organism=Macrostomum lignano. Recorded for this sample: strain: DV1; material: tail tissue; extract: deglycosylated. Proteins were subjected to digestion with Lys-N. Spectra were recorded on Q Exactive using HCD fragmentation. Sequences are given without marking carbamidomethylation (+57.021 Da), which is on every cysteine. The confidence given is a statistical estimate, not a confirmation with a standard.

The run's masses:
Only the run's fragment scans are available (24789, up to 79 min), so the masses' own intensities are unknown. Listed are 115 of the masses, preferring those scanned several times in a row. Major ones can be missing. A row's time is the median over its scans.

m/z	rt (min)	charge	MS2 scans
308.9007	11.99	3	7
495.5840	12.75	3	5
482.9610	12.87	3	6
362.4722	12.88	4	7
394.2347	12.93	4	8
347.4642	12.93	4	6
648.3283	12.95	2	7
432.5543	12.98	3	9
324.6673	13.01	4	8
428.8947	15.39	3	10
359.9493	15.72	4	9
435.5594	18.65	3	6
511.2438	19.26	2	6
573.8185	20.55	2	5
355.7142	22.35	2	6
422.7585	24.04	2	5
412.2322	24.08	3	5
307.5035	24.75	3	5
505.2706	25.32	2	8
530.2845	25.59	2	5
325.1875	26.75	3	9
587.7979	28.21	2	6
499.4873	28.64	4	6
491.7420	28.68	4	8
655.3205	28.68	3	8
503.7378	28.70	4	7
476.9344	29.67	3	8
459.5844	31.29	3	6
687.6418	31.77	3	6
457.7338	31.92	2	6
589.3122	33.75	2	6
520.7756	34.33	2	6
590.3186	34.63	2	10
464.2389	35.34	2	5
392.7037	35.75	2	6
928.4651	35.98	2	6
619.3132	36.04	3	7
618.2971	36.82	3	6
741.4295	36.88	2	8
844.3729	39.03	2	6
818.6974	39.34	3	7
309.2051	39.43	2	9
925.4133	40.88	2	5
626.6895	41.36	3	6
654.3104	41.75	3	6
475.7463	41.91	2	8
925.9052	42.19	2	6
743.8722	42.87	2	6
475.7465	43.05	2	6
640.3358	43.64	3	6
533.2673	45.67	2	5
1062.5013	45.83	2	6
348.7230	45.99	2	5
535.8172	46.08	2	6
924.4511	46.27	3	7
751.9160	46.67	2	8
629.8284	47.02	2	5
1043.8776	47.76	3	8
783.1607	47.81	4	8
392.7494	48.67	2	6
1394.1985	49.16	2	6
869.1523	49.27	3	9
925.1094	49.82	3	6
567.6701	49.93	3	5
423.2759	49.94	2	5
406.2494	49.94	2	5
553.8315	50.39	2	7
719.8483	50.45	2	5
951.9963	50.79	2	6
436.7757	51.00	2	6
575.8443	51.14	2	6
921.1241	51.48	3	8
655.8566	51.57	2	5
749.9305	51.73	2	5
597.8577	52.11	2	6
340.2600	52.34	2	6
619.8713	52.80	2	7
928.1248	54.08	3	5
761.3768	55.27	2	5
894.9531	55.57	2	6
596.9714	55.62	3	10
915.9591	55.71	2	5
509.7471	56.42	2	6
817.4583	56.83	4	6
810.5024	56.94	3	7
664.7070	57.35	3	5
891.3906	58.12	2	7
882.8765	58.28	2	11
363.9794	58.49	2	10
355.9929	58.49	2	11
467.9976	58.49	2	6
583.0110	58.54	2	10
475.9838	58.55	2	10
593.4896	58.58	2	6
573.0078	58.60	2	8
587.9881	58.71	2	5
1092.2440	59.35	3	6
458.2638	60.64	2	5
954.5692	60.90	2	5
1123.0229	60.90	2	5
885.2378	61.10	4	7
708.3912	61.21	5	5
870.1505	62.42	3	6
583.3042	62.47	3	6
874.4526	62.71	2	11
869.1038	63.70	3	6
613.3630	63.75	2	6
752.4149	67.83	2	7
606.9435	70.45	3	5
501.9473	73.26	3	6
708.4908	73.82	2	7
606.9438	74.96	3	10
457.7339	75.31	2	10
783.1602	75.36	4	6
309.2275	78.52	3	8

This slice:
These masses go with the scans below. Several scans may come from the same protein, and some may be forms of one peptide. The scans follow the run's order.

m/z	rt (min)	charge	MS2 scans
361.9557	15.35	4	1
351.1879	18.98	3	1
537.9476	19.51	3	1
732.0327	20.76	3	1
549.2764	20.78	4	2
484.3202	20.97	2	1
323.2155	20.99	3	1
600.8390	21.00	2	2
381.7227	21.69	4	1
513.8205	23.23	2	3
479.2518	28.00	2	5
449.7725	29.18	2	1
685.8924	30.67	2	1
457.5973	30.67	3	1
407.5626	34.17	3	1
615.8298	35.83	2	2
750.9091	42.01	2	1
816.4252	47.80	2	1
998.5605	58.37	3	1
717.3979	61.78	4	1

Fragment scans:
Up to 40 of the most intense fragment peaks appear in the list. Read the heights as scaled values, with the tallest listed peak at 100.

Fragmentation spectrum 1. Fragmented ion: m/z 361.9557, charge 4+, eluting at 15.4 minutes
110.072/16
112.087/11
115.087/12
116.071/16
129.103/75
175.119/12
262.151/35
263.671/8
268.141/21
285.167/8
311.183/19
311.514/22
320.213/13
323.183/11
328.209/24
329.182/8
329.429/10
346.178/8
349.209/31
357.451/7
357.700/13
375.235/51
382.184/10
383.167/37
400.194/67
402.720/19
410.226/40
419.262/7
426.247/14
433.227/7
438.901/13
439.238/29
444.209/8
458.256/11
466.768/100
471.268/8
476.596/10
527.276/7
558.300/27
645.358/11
Sequence: QRDIKRASDSRL
Est. probability: 90%
Ions assigned: 112.087 is Imm-R-NH3 | 268.141 is b2-NH3 | 285.167 is b2 | 311.514 is y8+++ | 349.209 is y9+++ | 357.451 is parent-H2O++++ | 357.700 is parent-NH3++++ | 375.235 is y3 | 382.184 is b3-H2O | 383.167 is b3-NH3 | 400.194 is b3 | 402.720 is y7++ | 426.247 is b7-NH3++ | 458.256 is y8-NH3++ | 466.768 is y8++ | 527.276 is b9-NH3++

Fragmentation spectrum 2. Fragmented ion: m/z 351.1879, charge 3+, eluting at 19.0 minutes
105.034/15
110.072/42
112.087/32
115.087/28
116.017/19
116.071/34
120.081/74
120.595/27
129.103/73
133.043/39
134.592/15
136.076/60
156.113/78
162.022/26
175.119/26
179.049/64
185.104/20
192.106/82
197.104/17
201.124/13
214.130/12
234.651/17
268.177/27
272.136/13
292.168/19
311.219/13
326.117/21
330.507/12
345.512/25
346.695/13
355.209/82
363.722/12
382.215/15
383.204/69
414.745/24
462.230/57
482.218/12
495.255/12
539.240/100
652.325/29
Sequence: KRDLGRFC
Est. probability: 99%
Ions assigned: 112.087 is Imm-R-NH3 | 120.081 is Imm-F | 133.043 is Imm-C(cam) | 134.592 is b2-NH3++ | 179.049 is y1 | 192.106 is b3-NH3++ | 214.130 is int(GR) | 268.177 is b2-NH3 | 272.136 is int(RD) | 326.117 is y2 | 345.512 is parent-NH3+++ | 355.209 is b6-NH3++ | 363.722 is b6++ | 383.204 is b3-NH3 | 462.230 is y7++ | 482.218 is y3 | 539.240 is y4 | 652.325 is y5

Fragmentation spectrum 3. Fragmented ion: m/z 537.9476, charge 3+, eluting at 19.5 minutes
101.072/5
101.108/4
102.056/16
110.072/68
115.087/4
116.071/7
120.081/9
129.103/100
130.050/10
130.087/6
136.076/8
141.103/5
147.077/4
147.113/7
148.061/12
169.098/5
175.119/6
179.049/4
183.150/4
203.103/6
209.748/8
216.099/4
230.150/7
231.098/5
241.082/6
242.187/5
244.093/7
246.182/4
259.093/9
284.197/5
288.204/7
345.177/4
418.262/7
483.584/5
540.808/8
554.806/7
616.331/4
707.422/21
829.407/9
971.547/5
Sequence: KGLIVHDAHHINEE
Est. probability: 55%
Ions assigned: 101.108 is a1 | 102.056 is Imm-E | 110.072 is Imm-H | 130.050 is y1-H2O | 141.103 is b3-H2O++ | 148.061 is y1 | 169.098 is b2-NH3 | 259.093 is y2-H2O | 284.197 is int(GLI) | 554.806 is b10++ | 971.547 is b9

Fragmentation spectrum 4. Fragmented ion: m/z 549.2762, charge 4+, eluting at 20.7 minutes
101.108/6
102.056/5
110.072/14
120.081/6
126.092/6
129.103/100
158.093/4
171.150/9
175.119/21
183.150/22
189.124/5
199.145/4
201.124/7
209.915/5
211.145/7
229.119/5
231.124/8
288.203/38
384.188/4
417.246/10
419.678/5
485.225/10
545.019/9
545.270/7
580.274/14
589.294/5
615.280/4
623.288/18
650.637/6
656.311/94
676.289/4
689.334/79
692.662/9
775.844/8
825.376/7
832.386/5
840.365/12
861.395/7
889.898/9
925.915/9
Sequence: KVVETCRNNFNSRGDELR
Est. probability: 90%
Ions assigned: 101.108 is a1 | 102.056 is Imm-E | 120.081 is Imm-F | 158.093 is y1-NH3 | 171.150 is int(VV-CO) | 175.119 is y1 | 199.145 is int(VV) | 201.124 is int(VE-CO) | 211.145 is b2-NH3 | 229.119 is int(VE) | 288.203 is y2 | 417.246 is y3 | 545.019 is parent-NH3++++ | 545.270 is parent-NH3++++ iso1 | 580.274 is y14+++ | 589.294 is y5 | 623.288 is y15+++ | 656.311 is y16+++ | 689.334 is y17+++ | 861.395 is y14-NH3++ | 925.915 is y15-NH3++

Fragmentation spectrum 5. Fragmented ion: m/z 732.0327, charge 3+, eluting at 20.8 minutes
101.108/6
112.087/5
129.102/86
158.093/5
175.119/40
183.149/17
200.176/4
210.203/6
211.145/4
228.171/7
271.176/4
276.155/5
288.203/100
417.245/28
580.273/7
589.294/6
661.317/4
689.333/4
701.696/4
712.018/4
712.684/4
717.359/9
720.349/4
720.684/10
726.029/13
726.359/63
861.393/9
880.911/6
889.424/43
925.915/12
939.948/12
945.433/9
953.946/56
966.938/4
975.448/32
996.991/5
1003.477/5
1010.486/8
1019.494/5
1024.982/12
Same neutral mass as scan 4, in a different charge state and at about the same time. The peaks in common include that scan's y1, y2, y3, y5 and y17+++.
Sequence: KVVETCRNNFNSRGDELR
Est. probability: 90%
Ions assigned: 101.108 is a1 | 112.087 is Imm-R-NH3 | 158.093 is y1-NH3 | 175.119 is y1 | 200.176 is a2 | 211.145 is b2-NH3 | 228.171 is b2 | 271.176 is y2-NH3 | 288.203 is y2 | 417.245 is y3 | 589.294 is y5 | 661.317 is y11++ | 689.333 is y17+++ | 717.359 is b6 | 726.029 is parent-H2O+++ | 726.359 is parent-NH3+++ | 861.393 is y14-NH3++ | 880.911 is b15-NH3++ | 889.424 is b15++ | 925.915 is y15-NH3++ | 945.433 is b16-NH3++ | 953.946 is b16++ | 975.448 is y16-NH3++ | 1010.486 is b17++ | 1024.982 is y17-NH3++

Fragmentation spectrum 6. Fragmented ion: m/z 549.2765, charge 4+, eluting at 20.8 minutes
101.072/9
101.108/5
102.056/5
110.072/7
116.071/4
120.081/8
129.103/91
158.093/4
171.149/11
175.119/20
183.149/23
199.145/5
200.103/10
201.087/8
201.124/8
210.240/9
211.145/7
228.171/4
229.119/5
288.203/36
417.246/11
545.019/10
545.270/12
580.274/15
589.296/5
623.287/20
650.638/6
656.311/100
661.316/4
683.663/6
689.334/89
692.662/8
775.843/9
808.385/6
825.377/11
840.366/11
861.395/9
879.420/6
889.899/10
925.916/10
The same neutral mass as scan 5, at another charge and at about the same time. Recurring here: that scan's b2, y1, y2, y3, y5, y11++ and y17+++.
Sequence: KVVETCRNNFNSRGDELR
Est. probability: 99%
Ions assigned: 101.108 is a1 | 102.056 is Imm-E | 120.081 is Imm-F | 158.093 is y1-NH3 | 171.149 is int(VV-CO) | 175.119 is y1 | 199.145 is int(VV) | 201.124 is int(VE-CO) | 211.145 is b2-NH3 | 228.171 is b2 | 229.119 is int(VE) | 288.203 is y2 | 417.246 is y3 | 545.019 is parent-NH3++++ | 545.270 is parent-NH3++++ iso1 | 580.274 is y14+++ | 589.296 is y5 | 623.287 is y15+++ | 656.311 is y16+++ | 661.316 is y11++ | 689.334 is y17+++ | 861.395 is y14-NH3++ | 925.916 is y15-NH3++

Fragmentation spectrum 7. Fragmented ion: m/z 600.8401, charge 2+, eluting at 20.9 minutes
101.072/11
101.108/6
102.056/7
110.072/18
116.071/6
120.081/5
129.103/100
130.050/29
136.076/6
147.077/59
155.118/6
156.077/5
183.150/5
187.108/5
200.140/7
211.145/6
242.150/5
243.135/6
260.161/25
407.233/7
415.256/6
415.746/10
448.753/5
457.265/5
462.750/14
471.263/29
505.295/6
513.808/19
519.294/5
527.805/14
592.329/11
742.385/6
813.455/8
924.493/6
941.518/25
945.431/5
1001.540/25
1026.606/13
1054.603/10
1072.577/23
Sequence: KASQRELQLQ
Est. probability: 99%
Ions assigned: 101.072 is Imm-Q | 101.108 is a1 | 102.056 is Imm-E | 130.050 is y1-NH3 | 147.077 is y1 | 200.140 is b2 | 242.150 is y2-H2O | 243.135 is y2-NH3 | 260.161 is y2 | 407.233 is b7++ | 448.753 is y7-H2O++ | 462.750 is b8-NH3++ | 471.263 is b8++ | 519.294 is b9-NH3++ | 527.805 is b9++ | 592.329 is parent-NH3++ | 813.455 is b7 | 924.493 is b8-NH3 | 941.518 is b8 | 1001.540 is y8 | 1026.606 is a9 | 1054.603 is b9 | 1072.577 is y9

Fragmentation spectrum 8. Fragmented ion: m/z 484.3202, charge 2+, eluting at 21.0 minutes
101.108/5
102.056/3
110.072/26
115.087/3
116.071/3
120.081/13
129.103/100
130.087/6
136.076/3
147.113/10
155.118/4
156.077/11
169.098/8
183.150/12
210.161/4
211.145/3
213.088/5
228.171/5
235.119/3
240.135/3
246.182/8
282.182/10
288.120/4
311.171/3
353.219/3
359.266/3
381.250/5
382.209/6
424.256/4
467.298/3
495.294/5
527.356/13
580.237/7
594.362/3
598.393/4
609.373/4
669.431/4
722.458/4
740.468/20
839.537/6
Sequence: KVAAAPAIVK
Est. probability: 99%
Ions assigned: 101.108 is a1 | 129.103 is y1-H2O | 130.087 is y1-NH3 | 147.113 is y1 | 210.161 is b2-H2O | 211.145 is b2-NH3 | 228.171 is b2 | 240.135 is int(AAP) | 246.182 is y2 | 282.182 is b3-NH3 | 311.171 is int(AAAP) | 353.219 is b4-NH3 | 359.266 is y3 | 381.250 is int(PAIV) | 424.256 is b5-NH3 | 527.356 is y5 | 598.393 is y6 | 609.373 is b7 | 669.431 is y7 | 722.458 is b8 | 740.468 is y8 | 839.537 is y9

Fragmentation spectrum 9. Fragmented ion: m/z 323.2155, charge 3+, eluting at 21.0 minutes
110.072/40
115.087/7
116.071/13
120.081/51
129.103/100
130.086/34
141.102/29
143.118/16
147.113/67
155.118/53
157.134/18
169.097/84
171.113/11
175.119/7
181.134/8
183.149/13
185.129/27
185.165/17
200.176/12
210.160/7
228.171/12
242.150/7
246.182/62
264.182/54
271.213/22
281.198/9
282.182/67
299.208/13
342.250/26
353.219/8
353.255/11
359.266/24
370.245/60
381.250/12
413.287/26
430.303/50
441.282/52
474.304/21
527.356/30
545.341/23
The same neutral mass as scan 8, in a different charge state and at about the same time. Recurring here: scan 8's b2, y1, y2, y3 and y5.
Sequence: KVAAAPAIVK
Est. probability: 99%
Ions assigned: 129.103 is y1-H2O | 130.086 is y1-NH3 | 141.102 is b3-H2O++ | 143.118 is int(VA-CO) | 147.113 is y1 | 157.134 is int(AI-CO) | 169.097 is int(AP) | 171.113 is int(VA) | 185.129 is int(AI) | 200.176 is a2 | 210.160 is b2-H2O | 228.171 is b2 | 242.150 is int(VAA) | 246.182 is y2 | 264.182 is y5++ | 271.213 is a3 | 281.198 is b3-H2O | 282.182 is b3-NH3 | 299.208 is b3 | 342.250 is a4 | 353.219 is b4-NH3 | 359.266 is y3 | 370.245 is b4 | 381.250 is int(PAIV) | 413.287 is a5 | 430.303 is y4 | 441.282 is b5 | 527.356 is y5

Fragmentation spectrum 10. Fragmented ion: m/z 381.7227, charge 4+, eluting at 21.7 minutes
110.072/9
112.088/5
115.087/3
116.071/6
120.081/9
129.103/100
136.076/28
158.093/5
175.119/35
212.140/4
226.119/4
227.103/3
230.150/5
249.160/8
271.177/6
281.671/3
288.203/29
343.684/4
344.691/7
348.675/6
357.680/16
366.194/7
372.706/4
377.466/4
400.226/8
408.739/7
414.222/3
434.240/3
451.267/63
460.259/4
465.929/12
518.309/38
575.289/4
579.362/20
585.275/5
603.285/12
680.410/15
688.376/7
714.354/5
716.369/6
Sequence: unassigned

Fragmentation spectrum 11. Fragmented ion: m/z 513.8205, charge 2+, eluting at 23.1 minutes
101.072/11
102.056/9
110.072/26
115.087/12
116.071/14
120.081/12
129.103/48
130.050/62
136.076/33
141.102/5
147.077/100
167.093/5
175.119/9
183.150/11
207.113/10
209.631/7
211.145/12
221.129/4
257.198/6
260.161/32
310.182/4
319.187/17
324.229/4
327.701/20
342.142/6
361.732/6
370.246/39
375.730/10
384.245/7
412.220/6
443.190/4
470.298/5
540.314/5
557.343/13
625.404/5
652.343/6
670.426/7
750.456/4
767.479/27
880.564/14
Sequence: KKVSNPLIQ
Est. probability: 99%
Ions assigned: 101.072 is Imm-Q | 130.050 is y1-NH3 | 147.077 is y1 | 183.150 is int(PL-CO) | 211.145 is int(PL) | 257.198 is b2 | 260.161 is y2 | 319.187 is b6-NH3++ | 324.229 is int(PLI) | 327.701 is b6++ | 375.730 is b7-NH3++ | 384.245 is b7++ | 412.220 is int(SNPL) | 470.298 is y4 | 540.314 is b5-NH3 | 557.343 is b5 | 750.456 is b7-NH3 | 767.479 is b7 | 880.564 is b8

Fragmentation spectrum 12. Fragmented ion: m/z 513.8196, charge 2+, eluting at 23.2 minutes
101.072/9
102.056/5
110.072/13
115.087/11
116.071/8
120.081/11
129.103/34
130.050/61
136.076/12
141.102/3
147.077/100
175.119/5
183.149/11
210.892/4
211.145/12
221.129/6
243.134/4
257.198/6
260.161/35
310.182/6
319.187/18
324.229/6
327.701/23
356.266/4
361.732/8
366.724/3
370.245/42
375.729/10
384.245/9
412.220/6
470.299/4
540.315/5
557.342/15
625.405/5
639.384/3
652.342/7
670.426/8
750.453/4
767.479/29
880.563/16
The same precursor as scan 11 and at about the same time. The peaks in common include scan 11's b5, b6++, b7, b7++, b8, y1, y2 and y4.
Sequence: KKVSNPLIQ
Est. probability: 99%
Ions assigned: 101.072 is Imm-Q | 130.050 is y1-NH3 | 147.077 is y1 | 183.149 is int(PL-CO) | 211.145 is int(PL) | 243.134 is y2-NH3 | 257.198 is b2 | 260.161 is y2 | 319.187 is b6-NH3++ | 324.229 is int(PLI) | 327.701 is b6++ | 356.266 is b3 | 375.729 is b7-NH3++ | 384.245 is b7++ | 412.220 is int(SNPL) | 470.299 is y4 | 540.315 is b5-NH3 | 557.342 is b5 | 750.453 is b7-NH3 | 767.479 is b7 | 880.563 is b8

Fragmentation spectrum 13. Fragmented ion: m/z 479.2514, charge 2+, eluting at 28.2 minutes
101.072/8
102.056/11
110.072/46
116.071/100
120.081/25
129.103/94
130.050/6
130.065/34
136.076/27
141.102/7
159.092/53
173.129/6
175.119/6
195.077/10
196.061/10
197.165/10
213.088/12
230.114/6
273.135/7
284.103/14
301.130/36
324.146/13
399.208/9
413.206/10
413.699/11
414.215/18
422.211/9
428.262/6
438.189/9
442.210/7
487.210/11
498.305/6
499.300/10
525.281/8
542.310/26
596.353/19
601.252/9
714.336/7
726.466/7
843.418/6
Sequence: no reliable match

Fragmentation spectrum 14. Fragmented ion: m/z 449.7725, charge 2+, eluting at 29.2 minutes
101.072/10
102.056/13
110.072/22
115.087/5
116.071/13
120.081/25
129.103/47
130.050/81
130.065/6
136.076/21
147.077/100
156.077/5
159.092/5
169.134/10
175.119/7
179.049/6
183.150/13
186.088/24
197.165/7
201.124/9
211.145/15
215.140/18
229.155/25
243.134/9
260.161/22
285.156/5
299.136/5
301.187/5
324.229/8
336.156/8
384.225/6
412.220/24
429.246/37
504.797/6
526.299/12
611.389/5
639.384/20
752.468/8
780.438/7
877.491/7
Compared with scan 12, this peptide measures about 128.09 Da lighter. The peaks in common include scan 12's y1 and y2. Moved by the same mass: that scan's b5 to 429.246 (b4 here), b7 to 639.384 (b6 here), b8 to 752.468 (b7 here).
Sequence: KVSNPLIQ
Est. probability: 99%
Ions assigned: 101.072 is Imm-Q | 130.050 is y1-NH3 | 147.077 is y1 | 211.145 is b2-NH3 | 243.134 is y2-NH3 | 260.161 is y2 | 299.136 is int(SNP) | 324.229 is int(PLI) | 412.220 is b4-NH3 | 429.246 is b4 | 526.299 is b5 | 611.389 is a6 | 639.384 is b6 | 752.468 is b7

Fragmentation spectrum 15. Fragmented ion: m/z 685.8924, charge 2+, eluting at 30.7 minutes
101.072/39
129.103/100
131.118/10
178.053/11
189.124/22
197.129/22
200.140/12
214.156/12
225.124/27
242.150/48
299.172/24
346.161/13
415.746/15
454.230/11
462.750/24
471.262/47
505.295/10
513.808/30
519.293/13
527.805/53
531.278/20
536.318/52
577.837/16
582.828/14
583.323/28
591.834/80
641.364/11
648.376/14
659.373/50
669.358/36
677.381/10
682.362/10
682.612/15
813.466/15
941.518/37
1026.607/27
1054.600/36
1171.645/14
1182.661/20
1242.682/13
Against scan 7, the neutral mass is about 170.10 Da heavier. Shared peaks include scan 7's b2, b7, b8, b8++, b9 and b9++. Shifted by that mass: that scan's y8 to 1171.645 (y10 here), y9 to 1242.682 (y11 here).
Sequence: KASQRELQLQLG
Est. probability: 99%
Ions assigned: 101.072 is Imm-Q | 189.124 is y2 | 200.140 is b2 | 214.156 is int(LQ-CO) | 242.150 is int(LQ) | 299.172 is y3-H2O | 462.750 is b8-NH3++ | 471.262 is b8++ | 519.293 is b9-NH3++ | 527.805 is b9++ | 582.828 is b10-H2O++ | 583.323 is b10-NH3++ | 591.834 is b10++ | 648.376 is b11++ | 677.381 is parent-NH3++ | 682.362 is b6-H2O | 813.466 is b7 | 941.518 is b8 | 1026.607 is a9 | 1054.600 is b9 | 1171.645 is y10 | 1182.661 is b10 | 1242.682 is y11

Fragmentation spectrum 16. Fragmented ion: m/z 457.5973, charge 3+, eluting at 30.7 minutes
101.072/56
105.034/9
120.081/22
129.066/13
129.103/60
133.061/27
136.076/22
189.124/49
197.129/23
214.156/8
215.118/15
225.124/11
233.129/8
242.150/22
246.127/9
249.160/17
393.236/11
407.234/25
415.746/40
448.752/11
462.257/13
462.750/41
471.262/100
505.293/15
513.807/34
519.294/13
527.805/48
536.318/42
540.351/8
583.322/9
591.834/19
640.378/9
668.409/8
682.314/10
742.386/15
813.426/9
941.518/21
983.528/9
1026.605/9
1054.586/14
Same neutral mass as scan 15, at another charge and at about the same time. Shared peaks include scan 15's b8, b8++, b9++, b10++ and y2.
Sequence: KASQRELQLQLG
Est. probability: 90%
Ions assigned: 101.072 is Imm-Q | 189.124 is y2 | 407.234 is b7++ | 462.257 is b8-H2O++ | 462.750 is b8-NH3++ | 471.262 is b8++ | 519.294 is b9-NH3++ | 527.805 is b9++ | 583.322 is b10-NH3++ | 591.834 is b10++ | 941.518 is b8

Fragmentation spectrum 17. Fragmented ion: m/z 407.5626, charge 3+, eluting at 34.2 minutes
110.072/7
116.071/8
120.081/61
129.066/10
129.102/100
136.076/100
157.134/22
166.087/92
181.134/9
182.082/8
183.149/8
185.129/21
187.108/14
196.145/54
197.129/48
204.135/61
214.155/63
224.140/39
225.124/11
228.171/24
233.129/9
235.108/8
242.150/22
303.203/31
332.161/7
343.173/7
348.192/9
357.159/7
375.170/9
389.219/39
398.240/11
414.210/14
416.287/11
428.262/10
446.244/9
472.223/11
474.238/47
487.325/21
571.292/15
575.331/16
Sequence: KMDVPYAIVKG
Est. probability: 99%
Ions assigned: 136.076 is Imm-Y | 187.108 is y2-NH3 | 204.135 is y2 | 303.203 is y3 | 332.161 is int(PYA) | 348.192 is int(YAI) | 357.159 is b3-H2O | 375.170 is b3 | 416.287 is y4 | 446.244 is a4 | 474.238 is b4 | 487.325 is y5 | 571.292 is b5

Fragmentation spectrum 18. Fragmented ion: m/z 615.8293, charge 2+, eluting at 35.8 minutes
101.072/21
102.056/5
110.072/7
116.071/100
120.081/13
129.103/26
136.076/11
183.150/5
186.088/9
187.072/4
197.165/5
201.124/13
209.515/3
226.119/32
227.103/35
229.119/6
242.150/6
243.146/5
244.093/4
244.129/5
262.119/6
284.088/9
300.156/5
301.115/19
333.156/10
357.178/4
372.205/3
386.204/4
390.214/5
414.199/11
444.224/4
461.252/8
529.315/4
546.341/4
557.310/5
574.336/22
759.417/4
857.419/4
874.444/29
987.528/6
Sequence: KNFAIGQDIQP
Est. probability: 99%
Ions assigned: 101.072 is Imm-Q | 116.071 is y1 | 120.081 is Imm-F | 186.088 is int(GQ) | 201.124 is int(DI-CO) | 226.119 is b2-NH3 | 227.103 is y2-NH3 | 229.119 is int(DI) | 242.150 is int(IQ) | 243.146 is b2 | 244.093 is int(QD) | 244.129 is y2 | 262.119 is int(NF) | 301.115 is int(GQD) | 333.156 is int(NFA) | 357.178 is int(QDI) | 372.205 is b3-H2O | 390.214 is b3 | 414.199 is int(IGQD) | 444.224 is b4-NH3 | 461.252 is b4 | 546.341 is a5 | 557.310 is b5-NH3 | 574.336 is b5 | 759.417 is b7 | 857.419 is b8-NH3 | 874.444 is b8 | 987.528 is b9

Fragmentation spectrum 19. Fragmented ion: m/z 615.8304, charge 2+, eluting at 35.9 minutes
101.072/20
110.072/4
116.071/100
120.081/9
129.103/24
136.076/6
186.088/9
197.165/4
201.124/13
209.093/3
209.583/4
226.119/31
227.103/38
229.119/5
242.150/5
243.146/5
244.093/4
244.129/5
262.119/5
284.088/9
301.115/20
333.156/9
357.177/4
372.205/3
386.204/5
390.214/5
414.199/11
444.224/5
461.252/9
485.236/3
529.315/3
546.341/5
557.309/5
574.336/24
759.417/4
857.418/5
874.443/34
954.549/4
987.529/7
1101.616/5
The same precursor as scan 18 and at about the same time. Shared peaks include that scan's b3, b4, b5, b7, b8, b9, y1 and y2.
Sequence: KNFAIGQDIQP
Est. probability: 99%
Ions assigned: 101.072 is Imm-Q | 116.071 is y1 | 120.081 is Imm-F | 186.088 is int(GQ) | 201.124 is int(DI-CO) | 226.119 is b2-NH3 | 227.103 is y2-NH3 | 229.119 is int(DI) | 242.150 is int(IQ) | 243.146 is b2 | 244.093 is int(QD) | 244.129 is y2 | 262.119 is int(NF) | 301.115 is int(GQD) | 333.156 is int(NFA) | 357.177 is int(QDI) | 372.205 is b3-H2O | 390.214 is b3 | 414.199 is int(IGQD) | 444.224 is b4-NH3 | 461.252 is b4 | 485.236 is int(QDIQ) | 546.341 is a5 | 557.309 is b5-NH3 | 574.336 is b5 | 759.417 is b7 | 857.418 is b8-NH3 | 874.443 is b8 | 987.529 is b9

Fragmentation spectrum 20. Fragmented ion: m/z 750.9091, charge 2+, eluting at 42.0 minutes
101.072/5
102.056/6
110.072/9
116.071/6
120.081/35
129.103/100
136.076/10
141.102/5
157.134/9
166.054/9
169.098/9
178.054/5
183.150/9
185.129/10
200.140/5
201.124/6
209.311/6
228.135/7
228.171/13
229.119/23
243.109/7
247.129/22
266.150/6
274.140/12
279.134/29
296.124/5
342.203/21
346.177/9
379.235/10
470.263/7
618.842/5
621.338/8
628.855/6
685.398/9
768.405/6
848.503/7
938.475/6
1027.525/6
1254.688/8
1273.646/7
Sequence: KVPPAINQFSTALD
Est. probability: 60%
Ions assigned: 101.072 is Imm-Q | 120.081 is Imm-F | 228.171 is b2 | 229.119 is y2-H2O | 247.129 is y2 | 266.150 is int(PPA) | 379.235 is int(PPAI) | 618.842 is b12-H2O++ | 621.338 is int(PPAINQ) | 848.503 is b8 | 1254.688 is b12 | 1273.646 is y12

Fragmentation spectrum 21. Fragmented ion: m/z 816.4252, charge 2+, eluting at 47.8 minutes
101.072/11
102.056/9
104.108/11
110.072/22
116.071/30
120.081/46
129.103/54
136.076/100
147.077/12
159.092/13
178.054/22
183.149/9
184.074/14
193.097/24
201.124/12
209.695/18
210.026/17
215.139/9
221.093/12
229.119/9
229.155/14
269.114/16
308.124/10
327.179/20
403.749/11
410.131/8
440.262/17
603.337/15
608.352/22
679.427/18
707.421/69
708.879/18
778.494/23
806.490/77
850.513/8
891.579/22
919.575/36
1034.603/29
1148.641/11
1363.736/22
Sequence: (ac)-AGRLPAVVIDNGTGYS
Est. probability: 99%
Ions assigned: 136.076 is Imm-Y | 193.097 is int(GY-CO) | 201.124 is int(ID-CO) | 221.093 is int(GY) | 229.119 is int(ID) | 269.114 is y2 | 308.124 is y3-H2O | 327.179 is b3 | 403.749 is b8++ | 440.262 is b4 | 603.337 is b12++ | 608.352 is b6 | 679.427 is a7 | 707.421 is b7 | 778.494 is a8 | 806.490 is b8 | 891.579 is a9 | 919.575 is b9 | 1034.603 is b10 | 1148.641 is b11 | 1363.736 is b14

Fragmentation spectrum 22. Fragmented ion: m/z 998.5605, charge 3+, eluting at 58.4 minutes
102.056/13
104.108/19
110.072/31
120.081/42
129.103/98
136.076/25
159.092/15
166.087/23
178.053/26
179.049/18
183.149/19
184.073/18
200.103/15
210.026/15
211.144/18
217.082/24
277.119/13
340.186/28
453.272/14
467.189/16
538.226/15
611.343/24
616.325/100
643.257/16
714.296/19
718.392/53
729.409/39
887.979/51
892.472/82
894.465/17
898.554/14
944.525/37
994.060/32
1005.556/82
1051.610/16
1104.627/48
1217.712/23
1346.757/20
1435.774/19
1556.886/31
Sequence: KKAQMVVIAHDVDPIEIVLYLPALCR isolated at M+2
Est. probability: 90%
Ions assigned: 102.056 is Imm-E | 110.072 is Imm-H | 129.103 is b2++ | 136.076 is Imm-Y | 183.149 is int(PI-CO) | 200.103 is int(AQ) | 211.144 is int(PI) | 340.186 is int(PIE) | 453.272 is int(PIEI) | 467.189 is int(HDVD) | 611.343 is b11++ | 616.325 is y5 | 718.392 is b13++ | 729.409 is y6 | 887.979 is b16++ | 892.472 is y7 | 898.554 is b8 | 944.525 is b17++ | 994.060 is b18++ | 1005.556 is y8 | 1104.627 is y9 | 1217.712 is y10 | 1346.757 is y11 | 1435.774 is b13 | 1556.886 is y13

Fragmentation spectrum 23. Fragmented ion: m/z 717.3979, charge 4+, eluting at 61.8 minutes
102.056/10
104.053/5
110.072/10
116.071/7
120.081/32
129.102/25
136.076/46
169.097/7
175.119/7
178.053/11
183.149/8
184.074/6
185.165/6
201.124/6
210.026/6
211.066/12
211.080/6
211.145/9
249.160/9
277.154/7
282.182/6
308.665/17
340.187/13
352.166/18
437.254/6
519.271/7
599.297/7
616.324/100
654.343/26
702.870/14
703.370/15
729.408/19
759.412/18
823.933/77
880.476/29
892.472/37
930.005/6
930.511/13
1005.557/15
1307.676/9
Sequence: KAQMVVIAHDVDPIEIVLYLPALCR isolated at M+3
Est. probability: 90%
Ions assigned: 102.056 is Imm-E | 104.053 is Imm-M | 110.072 is Imm-H | 136.076 is Imm-Y | 169.097 is int(PA) | 175.119 is y1 | 183.149 is int(PI-CO) | 211.145 is int(PI) | 249.160 is int(LY-CO) | 277.154 is int(LY) | 282.182 is int(LPA) | 308.665 is y5++ | 340.187 is int(PIE) | 519.271 is y4 | 599.297 is y5-NH3 | 616.324 is y5 | 654.343 is b12++ | 702.870 is b13++ | 703.370 is b13++ iso1 | 729.408 is y6 | 759.412 is b14++ | 823.933 is b15++ | 880.476 is b16++ | 892.472 is y7 | 930.005 is b17++ | 930.511 is b17++ iso1 | 1005.557 is y8 | 1307.676 is b12

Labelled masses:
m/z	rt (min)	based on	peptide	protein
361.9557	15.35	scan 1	QRDIKRASDSRL	Actin-related protein 3 (A0A267DCZ1)
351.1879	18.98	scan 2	KRDLGRFC	60S ribosomal protein L7a (A0A267FBS2)
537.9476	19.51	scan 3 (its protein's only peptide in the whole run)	KGLIVHDAHHINEE (uncertain)	Uncharacterized protein (A0A267DRF1), if the peptide is right (rests on one peptide)
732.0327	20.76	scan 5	KVVETCRNNFNSRGDELR	60S ribosomal protein L7a (A0A267FBS2)
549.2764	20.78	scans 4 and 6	KVVETCRNNFNSRGDELR	60S ribosomal protein L7a (A0A267FBS2)
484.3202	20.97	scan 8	KVAAAPAIVK	60S ribosomal protein L7a (A0A267FBS2)
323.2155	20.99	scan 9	KVAAAPAIVK	60S ribosomal protein L7a (A0A267FBS2)
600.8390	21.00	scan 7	KASQRELQLQ	60S ribosomal protein L7a (A0A267FBS2)
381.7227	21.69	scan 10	unlabelled	-
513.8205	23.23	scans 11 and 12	KKVSNPLIQ	60S ribosomal protein L7a (A0A267FBS2)
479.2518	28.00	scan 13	unlabelled	-
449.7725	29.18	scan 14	KVSNPLIQ	60S ribosomal protein L7a (A0A267FBS2)
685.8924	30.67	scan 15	KASQRELQLQLG	60S ribosomal protein L7a (A0A267FBS2)
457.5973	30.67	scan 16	KASQRELQLQLG	60S ribosomal protein L7a (A0A267FBS2)
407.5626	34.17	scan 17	KMDVPYAIVKG	60S ribosomal protein L7a (A0A267FBS2)
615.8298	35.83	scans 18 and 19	KNFAIGQDIQP	60S ribosomal protein L7a (A0A267FBS2)
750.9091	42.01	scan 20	KVPPAINQFSTALD (uncertain)	60S ribosomal protein L7a (A0A267FBS2), if the peptide is right
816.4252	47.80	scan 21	(ac)-AGRLPAVVIDNGTGYS	Actin-related protein 3 (A0A267DCZ1)
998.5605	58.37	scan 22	KKAQMVVIAHDVDPIEIVLYLPALCR isolated at M+2	60S ribosomal protein L7a (A0A267FBS2)
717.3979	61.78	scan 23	KAQMVVIAHDVDPIEIVLYLPALCR isolated at M+3	60S ribosomal protein L7a (A0A267FBS2)

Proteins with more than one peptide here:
- Scans 1 and 21: 2 peptides of Actin-related protein 3 (BOX15_Mlig000789g1, A0A267DCZ1). These scans cover residues 5-20 and 340-351 of its 420 residues.
- Scans 2, 4, 5, 6, 7, 8, 9, 11, 12, 14, 15, 16, 17, 18, 19, 22 and 23: 11 peptides of 60S ribosomal protein L7a (BOX15_Mlig021648g1, A0A267FBS2). These scans cover residues 15-24, 29-37, 41-59, 154-190, 221-238 and 259-270 of its 270 residues. Scan 20 may belong here too.